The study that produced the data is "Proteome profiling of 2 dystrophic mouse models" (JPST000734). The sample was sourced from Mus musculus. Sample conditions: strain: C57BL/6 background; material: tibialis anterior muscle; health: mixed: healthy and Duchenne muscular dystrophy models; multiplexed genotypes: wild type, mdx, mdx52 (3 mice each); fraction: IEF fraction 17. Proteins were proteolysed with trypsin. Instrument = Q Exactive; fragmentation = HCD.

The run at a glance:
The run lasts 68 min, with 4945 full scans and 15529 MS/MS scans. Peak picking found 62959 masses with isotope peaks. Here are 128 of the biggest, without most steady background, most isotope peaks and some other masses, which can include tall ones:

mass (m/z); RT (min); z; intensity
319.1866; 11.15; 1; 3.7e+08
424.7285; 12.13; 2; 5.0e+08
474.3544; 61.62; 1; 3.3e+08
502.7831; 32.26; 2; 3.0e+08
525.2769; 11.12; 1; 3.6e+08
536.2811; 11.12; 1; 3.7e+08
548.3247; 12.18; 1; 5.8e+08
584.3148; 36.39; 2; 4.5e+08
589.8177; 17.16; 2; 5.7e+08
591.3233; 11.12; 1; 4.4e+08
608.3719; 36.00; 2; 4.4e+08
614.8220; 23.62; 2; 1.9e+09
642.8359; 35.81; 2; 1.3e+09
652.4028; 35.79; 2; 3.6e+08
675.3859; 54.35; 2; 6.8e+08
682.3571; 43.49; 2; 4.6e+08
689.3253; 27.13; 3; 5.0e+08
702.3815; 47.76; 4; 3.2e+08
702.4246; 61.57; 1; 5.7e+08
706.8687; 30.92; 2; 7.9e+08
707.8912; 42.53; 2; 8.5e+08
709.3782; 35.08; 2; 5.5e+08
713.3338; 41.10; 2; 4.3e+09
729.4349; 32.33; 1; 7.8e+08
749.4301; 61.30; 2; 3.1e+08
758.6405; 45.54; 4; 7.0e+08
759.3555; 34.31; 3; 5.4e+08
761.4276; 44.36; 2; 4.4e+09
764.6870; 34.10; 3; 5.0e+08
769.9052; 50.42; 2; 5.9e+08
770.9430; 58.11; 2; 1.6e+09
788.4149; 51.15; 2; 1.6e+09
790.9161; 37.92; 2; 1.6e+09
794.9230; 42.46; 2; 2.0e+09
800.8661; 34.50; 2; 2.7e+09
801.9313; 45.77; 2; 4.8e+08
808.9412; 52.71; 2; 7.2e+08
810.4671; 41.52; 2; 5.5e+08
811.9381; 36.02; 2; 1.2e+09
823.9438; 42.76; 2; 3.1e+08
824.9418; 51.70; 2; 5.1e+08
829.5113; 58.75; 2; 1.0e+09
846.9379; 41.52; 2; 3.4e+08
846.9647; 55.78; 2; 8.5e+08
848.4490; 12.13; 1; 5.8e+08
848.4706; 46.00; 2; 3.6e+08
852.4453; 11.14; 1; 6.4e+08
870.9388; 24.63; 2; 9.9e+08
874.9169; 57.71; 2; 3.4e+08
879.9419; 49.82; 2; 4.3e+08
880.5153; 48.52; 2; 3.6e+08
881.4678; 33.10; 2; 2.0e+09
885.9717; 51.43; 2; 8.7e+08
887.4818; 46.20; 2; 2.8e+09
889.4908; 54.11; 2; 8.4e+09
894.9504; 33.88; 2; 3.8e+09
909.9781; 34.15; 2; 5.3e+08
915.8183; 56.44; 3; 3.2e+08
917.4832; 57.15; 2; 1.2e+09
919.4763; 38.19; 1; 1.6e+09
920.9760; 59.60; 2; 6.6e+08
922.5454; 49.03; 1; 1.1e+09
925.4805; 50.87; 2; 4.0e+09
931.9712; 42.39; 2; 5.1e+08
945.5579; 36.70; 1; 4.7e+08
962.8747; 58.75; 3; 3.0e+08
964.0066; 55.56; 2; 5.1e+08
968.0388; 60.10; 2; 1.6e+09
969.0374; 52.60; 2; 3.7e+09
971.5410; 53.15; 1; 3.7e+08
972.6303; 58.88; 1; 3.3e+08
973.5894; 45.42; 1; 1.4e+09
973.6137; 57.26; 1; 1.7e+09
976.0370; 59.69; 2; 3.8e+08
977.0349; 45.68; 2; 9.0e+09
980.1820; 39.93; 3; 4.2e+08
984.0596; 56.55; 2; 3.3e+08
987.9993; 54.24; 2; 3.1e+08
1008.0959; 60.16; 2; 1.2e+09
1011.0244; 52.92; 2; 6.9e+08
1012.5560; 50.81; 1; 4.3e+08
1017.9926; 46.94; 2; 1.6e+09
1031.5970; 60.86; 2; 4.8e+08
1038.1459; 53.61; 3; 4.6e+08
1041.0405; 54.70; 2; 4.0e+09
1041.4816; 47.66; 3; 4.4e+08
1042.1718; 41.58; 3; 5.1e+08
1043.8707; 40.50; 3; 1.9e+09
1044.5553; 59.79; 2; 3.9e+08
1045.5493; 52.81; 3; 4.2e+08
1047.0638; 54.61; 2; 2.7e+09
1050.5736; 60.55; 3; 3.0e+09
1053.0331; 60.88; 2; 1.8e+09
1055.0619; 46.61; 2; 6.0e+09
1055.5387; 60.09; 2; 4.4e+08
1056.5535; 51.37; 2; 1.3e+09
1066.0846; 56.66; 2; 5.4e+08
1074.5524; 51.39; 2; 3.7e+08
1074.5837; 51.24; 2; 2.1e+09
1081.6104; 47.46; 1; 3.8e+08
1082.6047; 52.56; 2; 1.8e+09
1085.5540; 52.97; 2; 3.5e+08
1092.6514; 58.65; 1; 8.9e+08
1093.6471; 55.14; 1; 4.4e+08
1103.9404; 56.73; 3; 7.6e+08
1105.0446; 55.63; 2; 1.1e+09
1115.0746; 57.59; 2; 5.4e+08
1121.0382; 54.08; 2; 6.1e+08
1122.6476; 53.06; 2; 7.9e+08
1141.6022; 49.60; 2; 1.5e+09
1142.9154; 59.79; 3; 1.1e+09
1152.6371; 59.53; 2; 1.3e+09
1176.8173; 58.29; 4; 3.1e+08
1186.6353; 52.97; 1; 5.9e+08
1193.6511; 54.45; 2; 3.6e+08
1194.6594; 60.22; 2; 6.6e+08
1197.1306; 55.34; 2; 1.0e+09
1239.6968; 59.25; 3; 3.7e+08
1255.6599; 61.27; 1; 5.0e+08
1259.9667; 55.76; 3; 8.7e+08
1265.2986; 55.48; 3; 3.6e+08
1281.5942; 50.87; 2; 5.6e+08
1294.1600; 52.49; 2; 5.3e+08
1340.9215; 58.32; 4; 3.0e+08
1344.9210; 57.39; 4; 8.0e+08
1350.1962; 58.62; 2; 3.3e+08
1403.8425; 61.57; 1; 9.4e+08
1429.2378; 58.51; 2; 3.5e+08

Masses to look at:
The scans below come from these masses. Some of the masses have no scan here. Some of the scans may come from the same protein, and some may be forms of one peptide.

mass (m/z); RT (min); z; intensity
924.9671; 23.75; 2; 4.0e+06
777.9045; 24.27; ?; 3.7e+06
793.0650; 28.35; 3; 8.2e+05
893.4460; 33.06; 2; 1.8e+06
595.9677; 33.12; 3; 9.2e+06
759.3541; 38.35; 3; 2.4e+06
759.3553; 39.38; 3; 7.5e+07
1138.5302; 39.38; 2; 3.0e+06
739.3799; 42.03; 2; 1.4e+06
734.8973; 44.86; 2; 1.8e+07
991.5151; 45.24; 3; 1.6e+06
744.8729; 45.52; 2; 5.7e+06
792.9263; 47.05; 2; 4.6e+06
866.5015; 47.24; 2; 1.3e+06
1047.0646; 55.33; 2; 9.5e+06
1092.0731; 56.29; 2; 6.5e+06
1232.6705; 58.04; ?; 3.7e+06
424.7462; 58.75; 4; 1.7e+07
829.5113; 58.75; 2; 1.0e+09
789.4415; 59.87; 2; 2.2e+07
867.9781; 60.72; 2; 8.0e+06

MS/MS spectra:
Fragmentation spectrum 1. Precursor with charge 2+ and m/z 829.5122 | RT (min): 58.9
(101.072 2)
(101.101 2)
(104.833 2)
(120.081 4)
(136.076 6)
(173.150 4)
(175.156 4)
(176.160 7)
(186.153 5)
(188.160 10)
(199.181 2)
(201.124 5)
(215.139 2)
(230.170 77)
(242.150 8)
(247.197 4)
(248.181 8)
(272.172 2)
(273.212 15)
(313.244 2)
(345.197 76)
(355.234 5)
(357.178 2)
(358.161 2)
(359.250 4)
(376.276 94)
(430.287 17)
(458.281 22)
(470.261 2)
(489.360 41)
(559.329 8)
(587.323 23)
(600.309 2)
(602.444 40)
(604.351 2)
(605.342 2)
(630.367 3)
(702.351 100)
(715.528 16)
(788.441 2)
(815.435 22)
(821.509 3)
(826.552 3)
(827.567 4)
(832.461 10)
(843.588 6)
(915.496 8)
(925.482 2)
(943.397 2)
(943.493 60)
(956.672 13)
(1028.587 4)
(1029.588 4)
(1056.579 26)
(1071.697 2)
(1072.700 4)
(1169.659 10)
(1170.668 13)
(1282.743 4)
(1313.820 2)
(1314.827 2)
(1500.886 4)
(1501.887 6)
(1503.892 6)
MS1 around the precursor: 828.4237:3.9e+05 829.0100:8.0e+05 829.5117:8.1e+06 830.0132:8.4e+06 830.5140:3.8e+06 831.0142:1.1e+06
Best candidate: [TMT6plex]-DLEDLQILIK[TMT6plex] 99%
What each peak is: 376.276 = y1, 489.360 = y2, 602.444 = y3, 715.528 = y4, 843.588 = y5, 956.672 = y6, 1071.697 = y7, 1313.820 = y9, 345.197 = b1, 458.281 = b2, 587.323 = b3, 702.351 = b4, 815.435 = b5, 943.493 = b6, 1056.579 = b7, 1169.659 = b8, 1282.743 = b9, 359.250 = y1-NH3, 826.552 = y5-NH3, 925.482 = b6-H2O, 430.287 = a2, 559.329 = a3, 915.496 = a6, 1028.587 = a7, 242.150 = LQ internal, 355.234 = LQI internal, 357.178 = DLQ internal, 358.161 = LED internal, 470.261 = DLQI internal, 101.072 = immonium Q, 230.170 = cleaved tag, 1029.588 = a7 isotope, 1170.668 = b8 isotope, 1314.827 = y9 isotope

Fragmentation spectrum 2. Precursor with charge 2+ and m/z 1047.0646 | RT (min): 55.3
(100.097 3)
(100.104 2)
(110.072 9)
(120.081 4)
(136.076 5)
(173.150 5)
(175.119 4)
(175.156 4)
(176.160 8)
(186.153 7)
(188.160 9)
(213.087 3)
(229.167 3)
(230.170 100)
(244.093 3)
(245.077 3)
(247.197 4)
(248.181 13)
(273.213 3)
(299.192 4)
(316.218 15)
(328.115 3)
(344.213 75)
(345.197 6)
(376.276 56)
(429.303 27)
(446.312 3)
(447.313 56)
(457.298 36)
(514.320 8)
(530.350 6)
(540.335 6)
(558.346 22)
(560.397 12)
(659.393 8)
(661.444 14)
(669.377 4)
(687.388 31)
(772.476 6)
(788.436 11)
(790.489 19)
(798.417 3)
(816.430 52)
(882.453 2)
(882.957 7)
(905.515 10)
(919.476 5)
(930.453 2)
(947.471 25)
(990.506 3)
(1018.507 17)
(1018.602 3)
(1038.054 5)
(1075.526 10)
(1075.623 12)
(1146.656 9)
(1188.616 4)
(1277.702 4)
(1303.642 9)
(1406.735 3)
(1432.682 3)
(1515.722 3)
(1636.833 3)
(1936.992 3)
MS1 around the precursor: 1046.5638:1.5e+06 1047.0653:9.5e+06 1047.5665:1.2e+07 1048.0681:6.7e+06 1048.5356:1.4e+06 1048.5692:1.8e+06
Best candidate: [TMT6plex]-NLTEEMAGLDETIAK[TMT6plex] 99%
What each peak is: 376.276 = y1, 447.313 = y2, 560.397 = y3, 661.444 = y4, 790.489 = y5, 905.515 = y6, 1018.602 = y7, 1075.623 = y8, 1146.656 = y9, 1277.702 = y10, 1406.735 = y11, 1636.833 = y13, 344.213 = b1, 457.298 = b2, 558.346 = b3, 687.388 = b4, 816.430 = b5, 947.471 = b6, 1018.507 = b7, 1075.526 = b8, 1188.616 = b9, 1303.642 = b10, 1432.682 = b11, 772.476 = y5-H2O, 540.335 = b3-H2O, 669.377 = b4-H2O, 798.417 = b5-H2O, 930.453 = b6-NH3, 1515.722 = b12-H2O, 316.218 = a1, 429.303 = a2, 530.350 = a3, 659.393 = a4, 788.436 = a5, 919.476 = a6, 1038.054 = prec-H2O^2+, 245.077 = DE internal, 230.170 = cleaved tag

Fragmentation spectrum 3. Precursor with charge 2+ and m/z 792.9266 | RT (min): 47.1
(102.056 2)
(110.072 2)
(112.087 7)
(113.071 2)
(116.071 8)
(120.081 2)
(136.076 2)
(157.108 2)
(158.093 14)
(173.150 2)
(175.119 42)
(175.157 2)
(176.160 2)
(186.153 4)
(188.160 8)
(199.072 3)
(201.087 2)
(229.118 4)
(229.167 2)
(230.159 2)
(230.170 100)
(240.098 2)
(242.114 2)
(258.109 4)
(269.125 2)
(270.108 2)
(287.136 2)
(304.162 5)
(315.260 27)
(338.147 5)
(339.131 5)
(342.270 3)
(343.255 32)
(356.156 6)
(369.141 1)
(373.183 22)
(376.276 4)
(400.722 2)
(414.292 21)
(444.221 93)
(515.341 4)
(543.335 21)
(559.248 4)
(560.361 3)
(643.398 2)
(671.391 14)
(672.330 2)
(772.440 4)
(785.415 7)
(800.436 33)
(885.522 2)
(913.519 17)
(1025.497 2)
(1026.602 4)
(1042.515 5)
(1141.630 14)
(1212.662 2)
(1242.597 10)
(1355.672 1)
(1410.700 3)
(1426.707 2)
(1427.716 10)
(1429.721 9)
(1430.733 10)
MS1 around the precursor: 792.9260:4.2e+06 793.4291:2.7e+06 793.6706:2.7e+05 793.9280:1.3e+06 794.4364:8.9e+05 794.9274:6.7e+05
Best candidate: [TMT6plex]-IAEQELLDAS[Dehydrated]ER 85%
What each peak is: 175.119 = y1, 304.162 = y2, 373.183 = y3, 444.221 = y4, 559.248 = y5, 672.330 = y6, 785.415 = y7, 1042.515 = y9, 1242.597 = y11, 343.255 = b1, 414.292 = b2, 543.335 = b3, 671.391 = b4, 800.436 = b5, 913.519 = b6, 1026.602 = b7, 1141.630 = b8, 1212.662 = b9, 157.108 = y1-H2O, 158.093 = y1-NH3, 287.136 = y2-NH3, 356.156 = y3-NH3, 1025.497 = y9-NH3, 315.260 = a1, 515.341 = a3, 643.398 = a4, 772.440 = a5, 885.522 = a6, 199.072 = S[Dehydrated]E internal, 201.087 = AE internal, 229.118 = LD internal, 240.098 = EQ-H2O internal, 258.109 = EQ internal, 270.108 = AS[Dehydrated]E internal, 102.056 = immonium E, 112.087 = immonium R-NH3, 230.170 = cleaved tag

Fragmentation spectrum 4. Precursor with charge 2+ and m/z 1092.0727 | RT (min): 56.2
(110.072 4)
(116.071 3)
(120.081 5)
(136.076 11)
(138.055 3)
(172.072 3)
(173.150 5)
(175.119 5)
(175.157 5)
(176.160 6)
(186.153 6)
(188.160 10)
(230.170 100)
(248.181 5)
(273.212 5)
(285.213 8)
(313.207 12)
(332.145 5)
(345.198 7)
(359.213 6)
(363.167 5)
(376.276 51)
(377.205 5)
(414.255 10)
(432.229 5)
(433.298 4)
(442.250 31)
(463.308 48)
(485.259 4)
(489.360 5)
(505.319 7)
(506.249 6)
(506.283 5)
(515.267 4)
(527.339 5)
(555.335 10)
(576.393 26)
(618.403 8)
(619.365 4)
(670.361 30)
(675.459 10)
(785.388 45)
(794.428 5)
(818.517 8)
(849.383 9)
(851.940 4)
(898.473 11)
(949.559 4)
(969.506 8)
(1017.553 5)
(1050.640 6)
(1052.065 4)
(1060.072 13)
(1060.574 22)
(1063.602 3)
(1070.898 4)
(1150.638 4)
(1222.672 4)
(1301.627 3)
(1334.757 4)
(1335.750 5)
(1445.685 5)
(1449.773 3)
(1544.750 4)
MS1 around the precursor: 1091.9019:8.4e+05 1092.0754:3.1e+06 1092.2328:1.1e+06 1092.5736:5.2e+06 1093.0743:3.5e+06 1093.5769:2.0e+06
Best candidate: [TMT6plex]-M[Oxidation]EIDDLASNME[Methyl]VISK[TMT6plex] 90%
What each peak is: 376.276 = y1, 463.308 = y2, 576.393 = y3, 675.459 = y4, 818.517 = y5, 949.559 = y6, 1063.602 = y7, 1150.638 = y8, 1334.757 = y10, 1449.773 = y11, 377.205 = b1, 506.249 = b2, 849.383 = b5, 442.250 = b2-CH4SO, 555.335 = b3-CH4SO, 670.361 = b4-CH4SO, 785.388 = b5-CH4SO, 898.473 = b6-CH4SO, 969.506 = b7-CH4SO, 1301.627 = b10-CH4SO, 1060.072 = prec-CH4SO^2+, 230.170 = cleaved tag, 1060.574 = prec-CH4SO^2+ isotope, 1335.750 = y10 isotope

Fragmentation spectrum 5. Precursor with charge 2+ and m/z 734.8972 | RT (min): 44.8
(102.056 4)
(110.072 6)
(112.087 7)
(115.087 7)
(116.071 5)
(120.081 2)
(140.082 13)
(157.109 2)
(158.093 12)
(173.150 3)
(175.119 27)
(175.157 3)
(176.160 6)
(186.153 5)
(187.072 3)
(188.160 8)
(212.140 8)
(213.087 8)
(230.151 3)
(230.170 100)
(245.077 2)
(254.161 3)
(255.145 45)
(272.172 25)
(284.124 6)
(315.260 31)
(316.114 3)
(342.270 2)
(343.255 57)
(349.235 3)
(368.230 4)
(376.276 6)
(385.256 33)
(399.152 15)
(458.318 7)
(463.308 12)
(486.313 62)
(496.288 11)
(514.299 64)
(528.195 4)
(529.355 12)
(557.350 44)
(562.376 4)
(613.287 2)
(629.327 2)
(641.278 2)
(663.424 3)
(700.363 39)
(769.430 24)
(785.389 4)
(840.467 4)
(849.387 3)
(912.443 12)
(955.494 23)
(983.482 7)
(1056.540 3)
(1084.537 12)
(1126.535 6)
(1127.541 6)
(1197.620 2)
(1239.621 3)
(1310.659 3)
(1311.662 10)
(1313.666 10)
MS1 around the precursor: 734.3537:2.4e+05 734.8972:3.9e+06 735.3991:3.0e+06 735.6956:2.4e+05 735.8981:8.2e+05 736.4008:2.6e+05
Best candidate: [TMT6plex]-LE[Methyl]APDADELPR 90%
What each peak is: 175.119 = y1, 272.172 = y2, 385.256 = y3, 514.299 = y4, 629.327 = y5, 700.363 = y6, 912.443 = y8, 983.482 = y9, 1126.535 = y10, 343.255 = b1, 486.313 = b2, 557.350 = b3, 769.430 = b5, 840.467 = b6, 955.494 = b7, 1084.537 = b8, 1197.620 = b9, 157.109 = y1-H2O, 158.093 = y1-NH3, 254.161 = y2-H2O, 255.145 = y2-NH3, 368.230 = y3-NH3, 496.288 = y4-H2O, 315.260 = a1, 458.318 = a2, 529.355 = a3, 1056.540 = a8, 187.072 = DA internal, 213.087 = PD internal, 245.077 = DE internal, 284.124 = APD internal, 316.114 = ADE internal, 399.152 = PDAD internal, 528.195 = PDADE internal, 641.278 = PDADEL internal, 102.056 = immonium E, 112.087 = immonium R-NH3, 230.170 = cleaved tag, 1127.541 = y10 isotope

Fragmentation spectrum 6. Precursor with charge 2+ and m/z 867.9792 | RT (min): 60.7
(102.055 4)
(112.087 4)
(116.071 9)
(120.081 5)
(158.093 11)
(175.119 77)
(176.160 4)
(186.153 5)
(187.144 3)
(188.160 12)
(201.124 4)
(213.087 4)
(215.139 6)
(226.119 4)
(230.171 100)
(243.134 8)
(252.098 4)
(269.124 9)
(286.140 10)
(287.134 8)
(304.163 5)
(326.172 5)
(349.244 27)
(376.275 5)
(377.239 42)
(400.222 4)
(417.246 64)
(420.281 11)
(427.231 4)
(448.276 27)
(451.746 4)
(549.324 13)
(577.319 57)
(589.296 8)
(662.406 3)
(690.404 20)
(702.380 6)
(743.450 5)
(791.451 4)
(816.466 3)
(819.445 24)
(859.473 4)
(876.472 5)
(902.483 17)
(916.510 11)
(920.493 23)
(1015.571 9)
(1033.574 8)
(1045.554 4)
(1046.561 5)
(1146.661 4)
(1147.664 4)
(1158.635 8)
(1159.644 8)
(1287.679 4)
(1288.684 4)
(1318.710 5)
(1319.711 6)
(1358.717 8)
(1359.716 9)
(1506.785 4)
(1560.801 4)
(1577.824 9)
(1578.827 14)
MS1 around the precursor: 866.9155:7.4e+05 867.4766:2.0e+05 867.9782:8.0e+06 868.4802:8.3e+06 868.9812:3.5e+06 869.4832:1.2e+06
Best candidate: [TMT6plex]-FAELETILGDIER 99%
What each peak is: 175.119 = y1, 304.163 = y2, 417.246 = y3, 589.296 = y5, 702.380 = y6, 916.510 = y8, 1045.554 = y9, 1158.635 = y10, 1287.679 = y11, 1358.717 = y12, 377.239 = b1, 448.276 = b2, 577.319 = b3, 690.404 = b4, 819.445 = b5, 920.493 = b6, 1033.574 = b7, 1146.661 = b8, 1318.710 = b10, 158.093 = y1-NH3, 287.134 = y2-NH3, 400.222 = y3-NH3, 902.483 = b6-H2O, 1015.571 = b7-H2O, 349.244 = a1, 420.281 = a2, 549.324 = a3, 662.406 = a4, 791.451 = a5, 859.473 = prec-NH3^2+, 187.144 = TI-CO internal, 215.139 = TI internal, 243.134 = EL internal, 286.140 = LGD internal, 102.055 = immonium E, 112.087 = immonium R-NH3, 120.081 = immonium F, 230.171 = cleaved tag, 1046.561 = y9 isotope, 1147.664 = b8 isotope, 1159.644 = y10 isotope, 1288.684 = y11 isotope, 1319.711 = b10 isotope, 1359.716 = y12 isotope

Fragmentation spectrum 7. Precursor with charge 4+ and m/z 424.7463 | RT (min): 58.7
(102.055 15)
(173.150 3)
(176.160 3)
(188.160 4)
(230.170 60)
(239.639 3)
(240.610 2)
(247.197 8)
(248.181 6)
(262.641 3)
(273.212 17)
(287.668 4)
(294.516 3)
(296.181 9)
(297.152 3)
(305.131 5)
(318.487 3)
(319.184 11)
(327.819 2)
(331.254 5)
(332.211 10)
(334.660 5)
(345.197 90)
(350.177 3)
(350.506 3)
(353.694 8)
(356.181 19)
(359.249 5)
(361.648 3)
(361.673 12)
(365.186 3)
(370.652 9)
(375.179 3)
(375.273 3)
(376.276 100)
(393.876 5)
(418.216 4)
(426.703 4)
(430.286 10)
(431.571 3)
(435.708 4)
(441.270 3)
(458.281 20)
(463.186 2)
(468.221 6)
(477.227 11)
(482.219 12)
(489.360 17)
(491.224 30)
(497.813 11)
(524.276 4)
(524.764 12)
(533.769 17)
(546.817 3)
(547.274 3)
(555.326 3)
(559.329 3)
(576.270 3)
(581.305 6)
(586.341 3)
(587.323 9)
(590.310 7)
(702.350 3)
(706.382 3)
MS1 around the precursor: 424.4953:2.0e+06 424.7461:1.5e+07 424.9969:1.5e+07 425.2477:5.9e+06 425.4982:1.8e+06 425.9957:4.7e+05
Best candidate: no reliable match

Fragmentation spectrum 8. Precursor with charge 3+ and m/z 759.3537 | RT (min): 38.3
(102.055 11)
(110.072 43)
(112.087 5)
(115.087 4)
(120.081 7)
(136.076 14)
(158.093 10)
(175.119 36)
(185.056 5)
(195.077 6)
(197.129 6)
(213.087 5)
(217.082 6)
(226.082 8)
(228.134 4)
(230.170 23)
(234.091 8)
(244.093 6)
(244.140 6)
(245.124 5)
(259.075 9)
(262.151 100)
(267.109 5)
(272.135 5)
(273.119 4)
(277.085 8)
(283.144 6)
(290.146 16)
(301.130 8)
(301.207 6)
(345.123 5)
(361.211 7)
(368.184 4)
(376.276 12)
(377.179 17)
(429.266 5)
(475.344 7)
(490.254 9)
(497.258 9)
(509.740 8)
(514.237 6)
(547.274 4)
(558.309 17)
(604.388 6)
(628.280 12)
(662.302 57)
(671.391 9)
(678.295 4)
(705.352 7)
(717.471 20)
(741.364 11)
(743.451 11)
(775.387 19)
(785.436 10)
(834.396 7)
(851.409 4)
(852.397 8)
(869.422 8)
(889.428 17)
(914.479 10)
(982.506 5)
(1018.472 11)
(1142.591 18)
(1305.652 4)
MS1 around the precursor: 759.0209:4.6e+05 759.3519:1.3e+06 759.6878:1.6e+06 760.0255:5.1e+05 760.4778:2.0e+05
Best candidate: [TMT6plex]-MEGDLNEM[Oxidation]EIQLNHSN[Deamidated]R 99%
What each peak is: 175.119 = y1, 290.146 = y2, 377.179 = y3, 514.237 = y4, 628.280 = y5, 741.364 = y6, 869.422 = y7, 982.506 = y8, 361.211 = b1, 490.254 = b2, 547.274 = b3, 662.302 = b4, 775.387 = b5, 889.428 = b6, 1018.472 = b7, 158.093 = y1-NH3, 272.135 = y2-H2O, 273.119 = y2-NH3, 851.409 = y7-H2O, 852.397 = y7-NH3, 226.082 = NE-H2O internal, 228.134 = LN internal, 244.093 = NE internal, 259.075 = EM[Oxidation]-H2O internal, 277.085 = EM[Oxidation] internal, 102.055 = immonium E, 110.072 = immonium H, 112.087 = immonium R-NH3, 230.170 = cleaved tag

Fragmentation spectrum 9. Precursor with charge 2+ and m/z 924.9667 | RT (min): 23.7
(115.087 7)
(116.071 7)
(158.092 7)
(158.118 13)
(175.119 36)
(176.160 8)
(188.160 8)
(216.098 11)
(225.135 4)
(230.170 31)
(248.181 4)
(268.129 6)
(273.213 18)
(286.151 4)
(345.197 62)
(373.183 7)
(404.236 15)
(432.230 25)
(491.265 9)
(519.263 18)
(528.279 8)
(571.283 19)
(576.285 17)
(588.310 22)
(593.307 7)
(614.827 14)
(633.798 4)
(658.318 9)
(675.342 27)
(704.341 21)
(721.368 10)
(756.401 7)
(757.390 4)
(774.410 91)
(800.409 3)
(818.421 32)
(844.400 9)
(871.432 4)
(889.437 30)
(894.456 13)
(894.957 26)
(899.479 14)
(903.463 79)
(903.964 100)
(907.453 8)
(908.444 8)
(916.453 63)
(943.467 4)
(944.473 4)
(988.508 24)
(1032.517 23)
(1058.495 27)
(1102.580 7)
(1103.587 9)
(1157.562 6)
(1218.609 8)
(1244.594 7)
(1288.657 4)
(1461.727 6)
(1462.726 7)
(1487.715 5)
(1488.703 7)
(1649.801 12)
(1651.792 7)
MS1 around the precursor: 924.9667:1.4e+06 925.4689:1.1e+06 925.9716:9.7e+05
Best candidate: [TMT6plex]-DSSGQ[Deamidated]RVDVSPTSQR 90%
What each peak is: 175.119 = y1, 588.310 = y5, 675.342 = y6, 774.410 = y7, 889.437 = y8, 988.508 = y9, 345.197 = b1, 432.230 = b2, 519.263 = b3, 576.285 = b4, 158.092 = y1-NH3, 286.151 = y2-NH3, 373.183 = y3-NH3, 571.283 = y5-NH3, 658.318 = y6-NH3, 756.401 = y7-H2O, 757.390 = y7-NH3, 871.432 = y8-H2O, 1487.715 = y14-NH3, 844.400 = b6-NH3, 943.467 = b7-NH3, 1058.495 = b8-NH3, 1157.562 = b9-NH3, 1244.594 = b10-NH3, 721.368 = b12-H2O^2+, 404.236 = a2, 916.453 = prec-NH3^2+, 216.098 = SQ internal, 230.170 = cleaved tag, 944.473 = b7-NH3 isotope

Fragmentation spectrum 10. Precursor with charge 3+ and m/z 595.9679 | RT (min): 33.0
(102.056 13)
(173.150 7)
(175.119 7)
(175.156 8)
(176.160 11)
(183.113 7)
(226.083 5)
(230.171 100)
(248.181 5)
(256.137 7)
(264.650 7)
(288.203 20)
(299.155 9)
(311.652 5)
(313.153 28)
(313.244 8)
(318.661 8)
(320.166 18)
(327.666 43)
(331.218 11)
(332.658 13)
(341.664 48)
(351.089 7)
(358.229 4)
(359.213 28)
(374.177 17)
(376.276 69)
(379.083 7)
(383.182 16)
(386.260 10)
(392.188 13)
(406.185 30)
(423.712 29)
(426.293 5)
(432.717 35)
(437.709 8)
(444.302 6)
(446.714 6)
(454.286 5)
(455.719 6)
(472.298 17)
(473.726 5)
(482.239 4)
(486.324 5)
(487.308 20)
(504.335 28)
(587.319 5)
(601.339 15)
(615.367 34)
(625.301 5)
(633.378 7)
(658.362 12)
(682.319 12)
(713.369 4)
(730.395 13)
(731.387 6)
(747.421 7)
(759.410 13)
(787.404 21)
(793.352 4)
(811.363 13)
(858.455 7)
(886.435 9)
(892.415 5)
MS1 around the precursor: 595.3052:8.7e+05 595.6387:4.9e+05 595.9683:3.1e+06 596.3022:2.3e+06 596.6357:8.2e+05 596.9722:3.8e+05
Best candidate: [TMT6plex]-ELEGEVENEQK[TMT6plex] with an aluminium ion in place of three protons (+23.958 Da) (unlocalised) 90%
What each peak is: 376.276 = y1, 504.335 = y2, 633.378 = y3, 747.421 = y4, 359.213 = b1, 472.298 = b2, 625.301 = b3, 682.319 = b4, 811.363 = b5, 486.324 = y2-H2O, 487.308 = y2-NH3, 615.367 = y3-H2O, 730.395 = y4-NH3, 858.455 = y5-H2O, 454.286 = b2-H2O, 793.352 = b5-H2O, 892.415 = b6-H2O, 331.218 = a1, 444.302 = a2, 102.056 = immonium E, 230.171 = cleaved tag

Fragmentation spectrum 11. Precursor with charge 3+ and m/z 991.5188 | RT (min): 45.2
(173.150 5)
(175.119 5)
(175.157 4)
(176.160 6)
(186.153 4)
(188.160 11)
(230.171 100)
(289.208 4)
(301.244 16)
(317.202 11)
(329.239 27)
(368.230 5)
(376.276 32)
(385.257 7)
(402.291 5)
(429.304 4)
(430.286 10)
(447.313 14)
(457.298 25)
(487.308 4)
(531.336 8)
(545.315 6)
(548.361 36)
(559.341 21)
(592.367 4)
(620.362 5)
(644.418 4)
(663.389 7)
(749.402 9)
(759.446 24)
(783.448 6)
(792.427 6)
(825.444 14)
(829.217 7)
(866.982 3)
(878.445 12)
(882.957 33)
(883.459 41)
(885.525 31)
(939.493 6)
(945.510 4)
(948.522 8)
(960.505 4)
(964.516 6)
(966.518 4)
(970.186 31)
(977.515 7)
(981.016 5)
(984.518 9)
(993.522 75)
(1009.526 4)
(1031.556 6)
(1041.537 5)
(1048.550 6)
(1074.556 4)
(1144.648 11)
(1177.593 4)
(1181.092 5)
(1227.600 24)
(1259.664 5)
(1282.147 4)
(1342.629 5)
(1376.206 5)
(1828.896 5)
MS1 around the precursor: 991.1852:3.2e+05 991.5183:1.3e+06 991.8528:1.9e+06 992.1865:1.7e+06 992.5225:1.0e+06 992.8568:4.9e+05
Best candidate: [TMT6plex]-VQYEEVAEK[TMT6plex]DDLM[Oxidation]GVEDTAK[TMT6plex] 99%
What each peak is: 376.276 = y1, 447.313 = y2, 548.361 = y3, 663.389 = y4, 792.427 = y5, 948.522 = y7, 329.239 = b1, 457.298 = b2, 620.362 = b3, 749.402 = b4, 878.445 = b5, 977.515 = b6, 1048.550 = b7, 1177.593 = b8, 825.444 = b10^2+, 882.957 = b11^2+, 939.493 = b12^2+, 1041.537 = b14^2+, 430.286 = y2-NH3, 531.336 = y3-NH3, 1031.556 = y8-CH4SO, 1144.648 = y9-CH4SO, 1259.664 = y10-CH4SO, 301.244 = a1, 429.304 = a2, 592.367 = a3, 970.186 = prec-CH4SO^3+, 230.171 = cleaved tag, 883.459 = b11^2+ isotope

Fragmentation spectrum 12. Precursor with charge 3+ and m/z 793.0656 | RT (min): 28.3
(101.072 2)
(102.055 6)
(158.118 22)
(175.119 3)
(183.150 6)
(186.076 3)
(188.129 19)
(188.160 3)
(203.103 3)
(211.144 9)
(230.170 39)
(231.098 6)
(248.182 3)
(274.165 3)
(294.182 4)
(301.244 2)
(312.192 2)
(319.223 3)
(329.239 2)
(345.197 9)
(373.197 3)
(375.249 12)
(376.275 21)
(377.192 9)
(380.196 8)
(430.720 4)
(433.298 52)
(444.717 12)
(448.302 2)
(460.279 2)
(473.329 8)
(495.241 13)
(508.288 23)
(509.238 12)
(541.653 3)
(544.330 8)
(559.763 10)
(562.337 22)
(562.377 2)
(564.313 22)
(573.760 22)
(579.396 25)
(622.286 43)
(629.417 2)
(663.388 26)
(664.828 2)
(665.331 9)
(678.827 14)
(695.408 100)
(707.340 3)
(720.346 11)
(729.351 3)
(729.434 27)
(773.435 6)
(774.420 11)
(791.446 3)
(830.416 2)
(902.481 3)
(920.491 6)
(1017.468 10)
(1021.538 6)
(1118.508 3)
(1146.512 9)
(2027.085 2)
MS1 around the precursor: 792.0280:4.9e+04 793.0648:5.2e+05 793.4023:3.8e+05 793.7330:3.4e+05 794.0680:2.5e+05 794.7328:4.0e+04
Best candidate: [TMT6plex]-DREEEEEPLTEQTEGK[TMT6plex] 99%
What each peak is: 376.275 = y1, 433.298 = y2, 562.337 = y3, 663.388 = y4, 791.446 = y5, 920.491 = y6, 1021.538 = y7, 345.197 = b1, 380.196 = b4^2+, 444.717 = b5^2+, 1017.468 = b6, 509.238 = b6^2+, 1146.512 = b7, 573.760 = b7^2+, 622.286 = b8^2+, 678.827 = b9^2+, 729.351 = b10^2+, 544.330 = y3-H2O, 773.435 = y5-H2O, 774.420 = y5-NH3, 902.481 = y6-H2O, 720.346 = b10-H2O^2+, 183.150 = PL-CO internal, 203.103 = TE-CO internal, 211.144 = PL internal, 231.098 = TE internal, 294.182 = PLT-H2O internal, 312.192 = PLT internal, 101.072 = immonium Q, 102.055 = immonium E, 230.170 = cleaved tag

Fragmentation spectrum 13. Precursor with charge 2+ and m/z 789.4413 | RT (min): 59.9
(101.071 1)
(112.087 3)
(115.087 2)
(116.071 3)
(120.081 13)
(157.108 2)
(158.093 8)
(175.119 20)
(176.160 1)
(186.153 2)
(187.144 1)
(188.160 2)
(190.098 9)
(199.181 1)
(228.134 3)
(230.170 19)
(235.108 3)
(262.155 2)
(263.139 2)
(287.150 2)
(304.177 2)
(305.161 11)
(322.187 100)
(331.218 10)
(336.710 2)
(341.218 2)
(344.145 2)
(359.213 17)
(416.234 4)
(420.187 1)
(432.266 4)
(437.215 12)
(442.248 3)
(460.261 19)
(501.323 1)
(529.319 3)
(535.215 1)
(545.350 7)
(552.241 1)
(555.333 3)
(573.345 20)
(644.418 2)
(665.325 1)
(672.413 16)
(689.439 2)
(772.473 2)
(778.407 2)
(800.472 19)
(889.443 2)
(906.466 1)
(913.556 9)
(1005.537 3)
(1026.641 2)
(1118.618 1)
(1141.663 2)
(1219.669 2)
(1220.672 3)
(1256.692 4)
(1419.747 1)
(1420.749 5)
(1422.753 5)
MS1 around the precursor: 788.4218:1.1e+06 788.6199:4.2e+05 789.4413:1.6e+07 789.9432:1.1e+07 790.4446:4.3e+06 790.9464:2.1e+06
Best candidate: [TMT6plex]-ETIVQLIDDFR 99%
What each peak is: 175.119 = y1, 322.187 = y2, 437.215 = y3, 552.241 = y4, 665.325 = y5, 778.407 = y6, 906.466 = y7, 1005.537 = y8, 1118.618 = y9, 1219.669 = y10, 359.213 = b1, 460.261 = b2, 573.345 = b3, 672.413 = b4, 800.472 = b5, 913.556 = b6, 1026.641 = b7, 1141.663 = b8, 1256.692 = b9, 157.108 = y1-H2O, 158.093 = y1-NH3, 304.177 = y2-H2O, 305.161 = y2-NH3, 420.187 = y3-NH3, 535.215 = y4-NH3, 889.443 = y7-NH3, 442.248 = b2-H2O, 555.333 = b3-H2O, 331.218 = a1, 432.266 = a2, 545.350 = a3, 644.418 = a4, 772.473 = a5, 228.134 = VQ internal, 341.218 = IVQ internal, 344.145 = IDD internal, 101.071 = immonium Q, 112.087 = immonium R-NH3, 120.081 = immonium F, 230.170 = cleaved tag

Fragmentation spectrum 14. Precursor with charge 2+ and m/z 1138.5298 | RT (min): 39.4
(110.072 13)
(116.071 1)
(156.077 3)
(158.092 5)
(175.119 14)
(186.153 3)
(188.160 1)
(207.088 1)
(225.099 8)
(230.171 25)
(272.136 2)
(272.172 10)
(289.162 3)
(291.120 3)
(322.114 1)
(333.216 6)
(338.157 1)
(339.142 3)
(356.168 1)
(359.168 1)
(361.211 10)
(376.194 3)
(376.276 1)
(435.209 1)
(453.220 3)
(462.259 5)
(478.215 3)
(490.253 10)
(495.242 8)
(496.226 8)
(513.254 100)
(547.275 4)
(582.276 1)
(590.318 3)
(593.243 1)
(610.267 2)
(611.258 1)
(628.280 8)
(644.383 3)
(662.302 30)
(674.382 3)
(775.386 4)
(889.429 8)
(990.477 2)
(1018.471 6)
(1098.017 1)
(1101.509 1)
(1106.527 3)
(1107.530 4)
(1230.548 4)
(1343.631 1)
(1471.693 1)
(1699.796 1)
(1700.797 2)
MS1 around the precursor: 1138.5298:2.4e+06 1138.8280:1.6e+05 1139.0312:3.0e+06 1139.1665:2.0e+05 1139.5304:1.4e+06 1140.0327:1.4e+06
Same neutral mass as scan 8, at another charge. A modification may sit on another residue here, which would move the fragments between the two sites. Shared peaks include scan 8's b2, b3, b4, b5, b6, b7, y1 and y5.
Best candidate: [TMT6plex]-MEGDLNEM[Oxidation]EIQLN[Deamidated]HSNR 99%
What each peak is: 175.119 = y1, 289.162 = y2, 376.194 = y3, 513.254 = y4, 628.280 = y5, 361.211 = b1, 490.253 = b2, 547.275 = b3, 662.302 = b4, 775.386 = b5, 889.429 = b6, 1018.471 = b7, 158.092 = y1-NH3, 272.136 = y2-NH3, 359.168 = y3-NH3, 495.242 = y4-H2O, 496.226 = y4-NH3, 610.267 = y5-H2O, 611.258 = y5-NH3, 1101.509 = b8-CH4SO, 1230.548 = b9-CH4SO, 1343.631 = b10-CH4SO, 1471.693 = b11-CH4SO, 1699.796 = b13-CH4SO, 333.216 = a1, 462.259 = a2, 990.477 = a7, 1106.527 = prec-CH4SO^2+, 207.088 = HS-H2O internal, 225.099 = HS internal, 339.142 = HSN internal, 110.072 = immonium H, 230.171 = cleaved tag, 1700.797 = b13-CH4SO isotope

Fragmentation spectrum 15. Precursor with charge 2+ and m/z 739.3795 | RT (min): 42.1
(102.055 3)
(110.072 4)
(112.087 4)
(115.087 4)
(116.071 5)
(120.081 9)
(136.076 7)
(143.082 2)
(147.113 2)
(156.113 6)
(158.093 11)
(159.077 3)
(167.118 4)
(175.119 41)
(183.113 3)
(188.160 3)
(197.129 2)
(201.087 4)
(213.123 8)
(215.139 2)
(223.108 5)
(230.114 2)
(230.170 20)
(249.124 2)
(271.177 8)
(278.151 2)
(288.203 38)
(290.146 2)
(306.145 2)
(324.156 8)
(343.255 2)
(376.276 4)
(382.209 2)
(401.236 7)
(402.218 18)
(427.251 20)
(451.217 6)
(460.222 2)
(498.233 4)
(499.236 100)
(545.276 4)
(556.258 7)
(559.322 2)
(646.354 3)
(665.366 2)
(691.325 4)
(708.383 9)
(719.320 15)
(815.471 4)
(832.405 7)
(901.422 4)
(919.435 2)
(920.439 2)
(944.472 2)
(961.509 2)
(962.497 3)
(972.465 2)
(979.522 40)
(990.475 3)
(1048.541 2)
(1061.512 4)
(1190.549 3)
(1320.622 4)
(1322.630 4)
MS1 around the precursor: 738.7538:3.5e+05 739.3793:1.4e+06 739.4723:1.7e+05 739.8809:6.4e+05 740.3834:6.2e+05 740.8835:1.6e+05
Best candidate: [TMT6plex]-DGN[Ammonia-loss]GYISAAELR 90%
What each peak is: 175.119 = y1, 288.203 = y2, 559.322 = y5, 646.354 = y6, 979.522 = y9, 402.218 = b2, 499.236 = b3, 556.258 = b4, 719.320 = b5, 832.405 = b6, 919.435 = b7, 990.475 = b8, 1061.512 = b9, 1190.549 = b10, 158.093 = y1-NH3, 271.177 = y2-NH3, 961.509 = y9-H2O, 962.497 = y9-NH3, 901.422 = b7-H2O, 972.465 = b8-H2O, 691.325 = a5, 115.087 = AA-CO internal, 143.082 = AA internal, 159.077 = SA internal, 201.087 = AE internal, 230.114 = SAA internal, 102.055 = immonium E, 112.087 = immonium R-NH3, 136.076 = immonium Y, 230.170 = cleaved tag, 920.439 = b7 isotope

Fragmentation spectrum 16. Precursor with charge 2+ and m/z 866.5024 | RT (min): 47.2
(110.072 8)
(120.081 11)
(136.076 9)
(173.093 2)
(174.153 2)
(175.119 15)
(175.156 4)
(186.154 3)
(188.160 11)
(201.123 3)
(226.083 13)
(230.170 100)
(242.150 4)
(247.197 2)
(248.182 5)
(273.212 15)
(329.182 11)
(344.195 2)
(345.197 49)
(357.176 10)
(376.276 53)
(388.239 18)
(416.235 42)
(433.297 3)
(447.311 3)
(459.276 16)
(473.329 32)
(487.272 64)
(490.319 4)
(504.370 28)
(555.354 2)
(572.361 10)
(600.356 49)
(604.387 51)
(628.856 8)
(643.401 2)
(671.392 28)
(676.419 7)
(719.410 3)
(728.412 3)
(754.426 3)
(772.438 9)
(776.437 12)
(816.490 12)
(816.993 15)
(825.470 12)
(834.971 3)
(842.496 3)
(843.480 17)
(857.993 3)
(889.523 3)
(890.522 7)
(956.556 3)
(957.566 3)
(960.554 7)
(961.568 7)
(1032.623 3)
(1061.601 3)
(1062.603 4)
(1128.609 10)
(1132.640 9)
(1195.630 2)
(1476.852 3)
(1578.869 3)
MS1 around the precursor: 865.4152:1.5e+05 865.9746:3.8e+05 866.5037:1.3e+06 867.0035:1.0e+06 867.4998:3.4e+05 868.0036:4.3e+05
Best candidate: [TMT6plex]-DAALATALGDK[Succinyl]K[TMT6plex] 90%
What each peak is: 376.276 = y1, 604.387 = y2, 719.410 = y3, 776.437 = y4, 889.523 = y5, 960.554 = y6, 1061.601 = y7, 1132.640 = y8, 345.197 = b1, 416.235 = b2, 487.272 = b3, 600.356 = b4, 671.392 = b5, 772.438 = b6, 843.480 = b7, 956.556 = b8, 1128.609 = b10, 754.426 = b6-H2O, 825.470 = b7-H2O, 388.239 = a2, 459.276 = a3, 572.361 = a4, 643.401 = a5, 857.993 = prec-NH3^2+, 173.093 = AT internal, 242.150 = ALG internal, 357.176 = ALGD internal, 230.170 = cleaved tag, 957.566 = b8 isotope, 1062.603 = y7 isotope

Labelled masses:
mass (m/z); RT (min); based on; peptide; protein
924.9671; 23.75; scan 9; [TMT6plex]-DSSGQ[Deamidated]RVDVSPTSQR; Aco2
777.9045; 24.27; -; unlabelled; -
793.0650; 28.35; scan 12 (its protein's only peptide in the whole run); [TMT6plex]-DREEEEEPLTEQTEGK[TMT6plex]; Wdr81 (rests on one peptide)
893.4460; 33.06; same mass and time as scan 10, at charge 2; [TMT6plex]-ELEGEVENEQK[TMT6plex] and an aluminium ion in place of three protons (+23.958 Da), position not fixed by the fragments; Myh1 (or a close relative)
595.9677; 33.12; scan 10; [TMT6plex]-ELEGEVENEQK[TMT6plex] with an aluminium ion in place of three protons (+23.958 Da) (unlocalised); Myh1 (or a close relative)
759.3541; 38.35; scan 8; [TMT6plex]-MEGDLNEM[Oxidation]EIQLNHSN[Deamidated]R; Myh1 (or a close relative)
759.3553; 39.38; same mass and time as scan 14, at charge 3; [TMT6plex]-MEGDLNEM[Oxidation]EIQLN[Deamidated]HSNR; Myh1 (or a close relative)
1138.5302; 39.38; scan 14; [TMT6plex]-MEGDLNEM[Oxidation]EIQLN[Deamidated]HSNR; Myh1 (or a close relative)
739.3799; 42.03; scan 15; [TMT6plex]-DGN[Ammonia-loss]GYISAAELR; Calm1
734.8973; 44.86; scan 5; [TMT6plex]-LE[Methyl]APDADELPR; Aco2
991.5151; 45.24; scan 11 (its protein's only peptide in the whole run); [TMT6plex]-VQYEEVAEK[TMT6plex]DDLM[Oxidation]GVEDTAK[TMT6plex]; Vps52 (rests on one peptide)
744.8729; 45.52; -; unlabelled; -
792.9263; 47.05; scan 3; [TMT6plex]-IAEQELLDAS[Dehydrated]ER; Myh1 (or a close relative)
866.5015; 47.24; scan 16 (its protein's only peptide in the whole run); [TMT6plex]-DAALATALGDK[Succinyl]K[TMT6plex]; Lmnb1 (rests on one peptide)
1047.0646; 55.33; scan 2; [TMT6plex]-NLTEEMAGLDETIAK[TMT6plex]; Myh1 (or a close relative)
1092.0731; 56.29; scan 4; [TMT6plex]-M[Oxidation]EIDDLASNME[Methyl]VISK[TMT6plex]; Myh1
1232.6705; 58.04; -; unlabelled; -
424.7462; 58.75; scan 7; unlabelled; -
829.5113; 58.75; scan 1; [TMT6plex]-DLEDLQILIK[TMT6plex]; Aco2
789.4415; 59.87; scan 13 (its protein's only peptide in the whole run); [TMT6plex]-ETIVQLIDDFR; Srpk3 (rests on one peptide)
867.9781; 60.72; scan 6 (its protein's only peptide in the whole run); [TMT6plex]-FAELETILGDIER; Crnkl1 (rests on one peptide)

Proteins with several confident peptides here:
- Scans 1, 5 and 9: 3 peptides of Aconitate hydratase, mitochondrial (Aco2, Q99KI0). These scans cover residues 524-534, 550-564 and 578-587 of its 780 residues.
- Scans 2, 3, 4, 8, 10 and 14: 5 peptides of Myosin-1 (Myh1, Q5SX40). These scans cover residues 984-998, 1233-1247, 1625-1641, 1708-1719 and 1828-1838 of its 1942 residues. 4 of the peptides could also come from a close relative.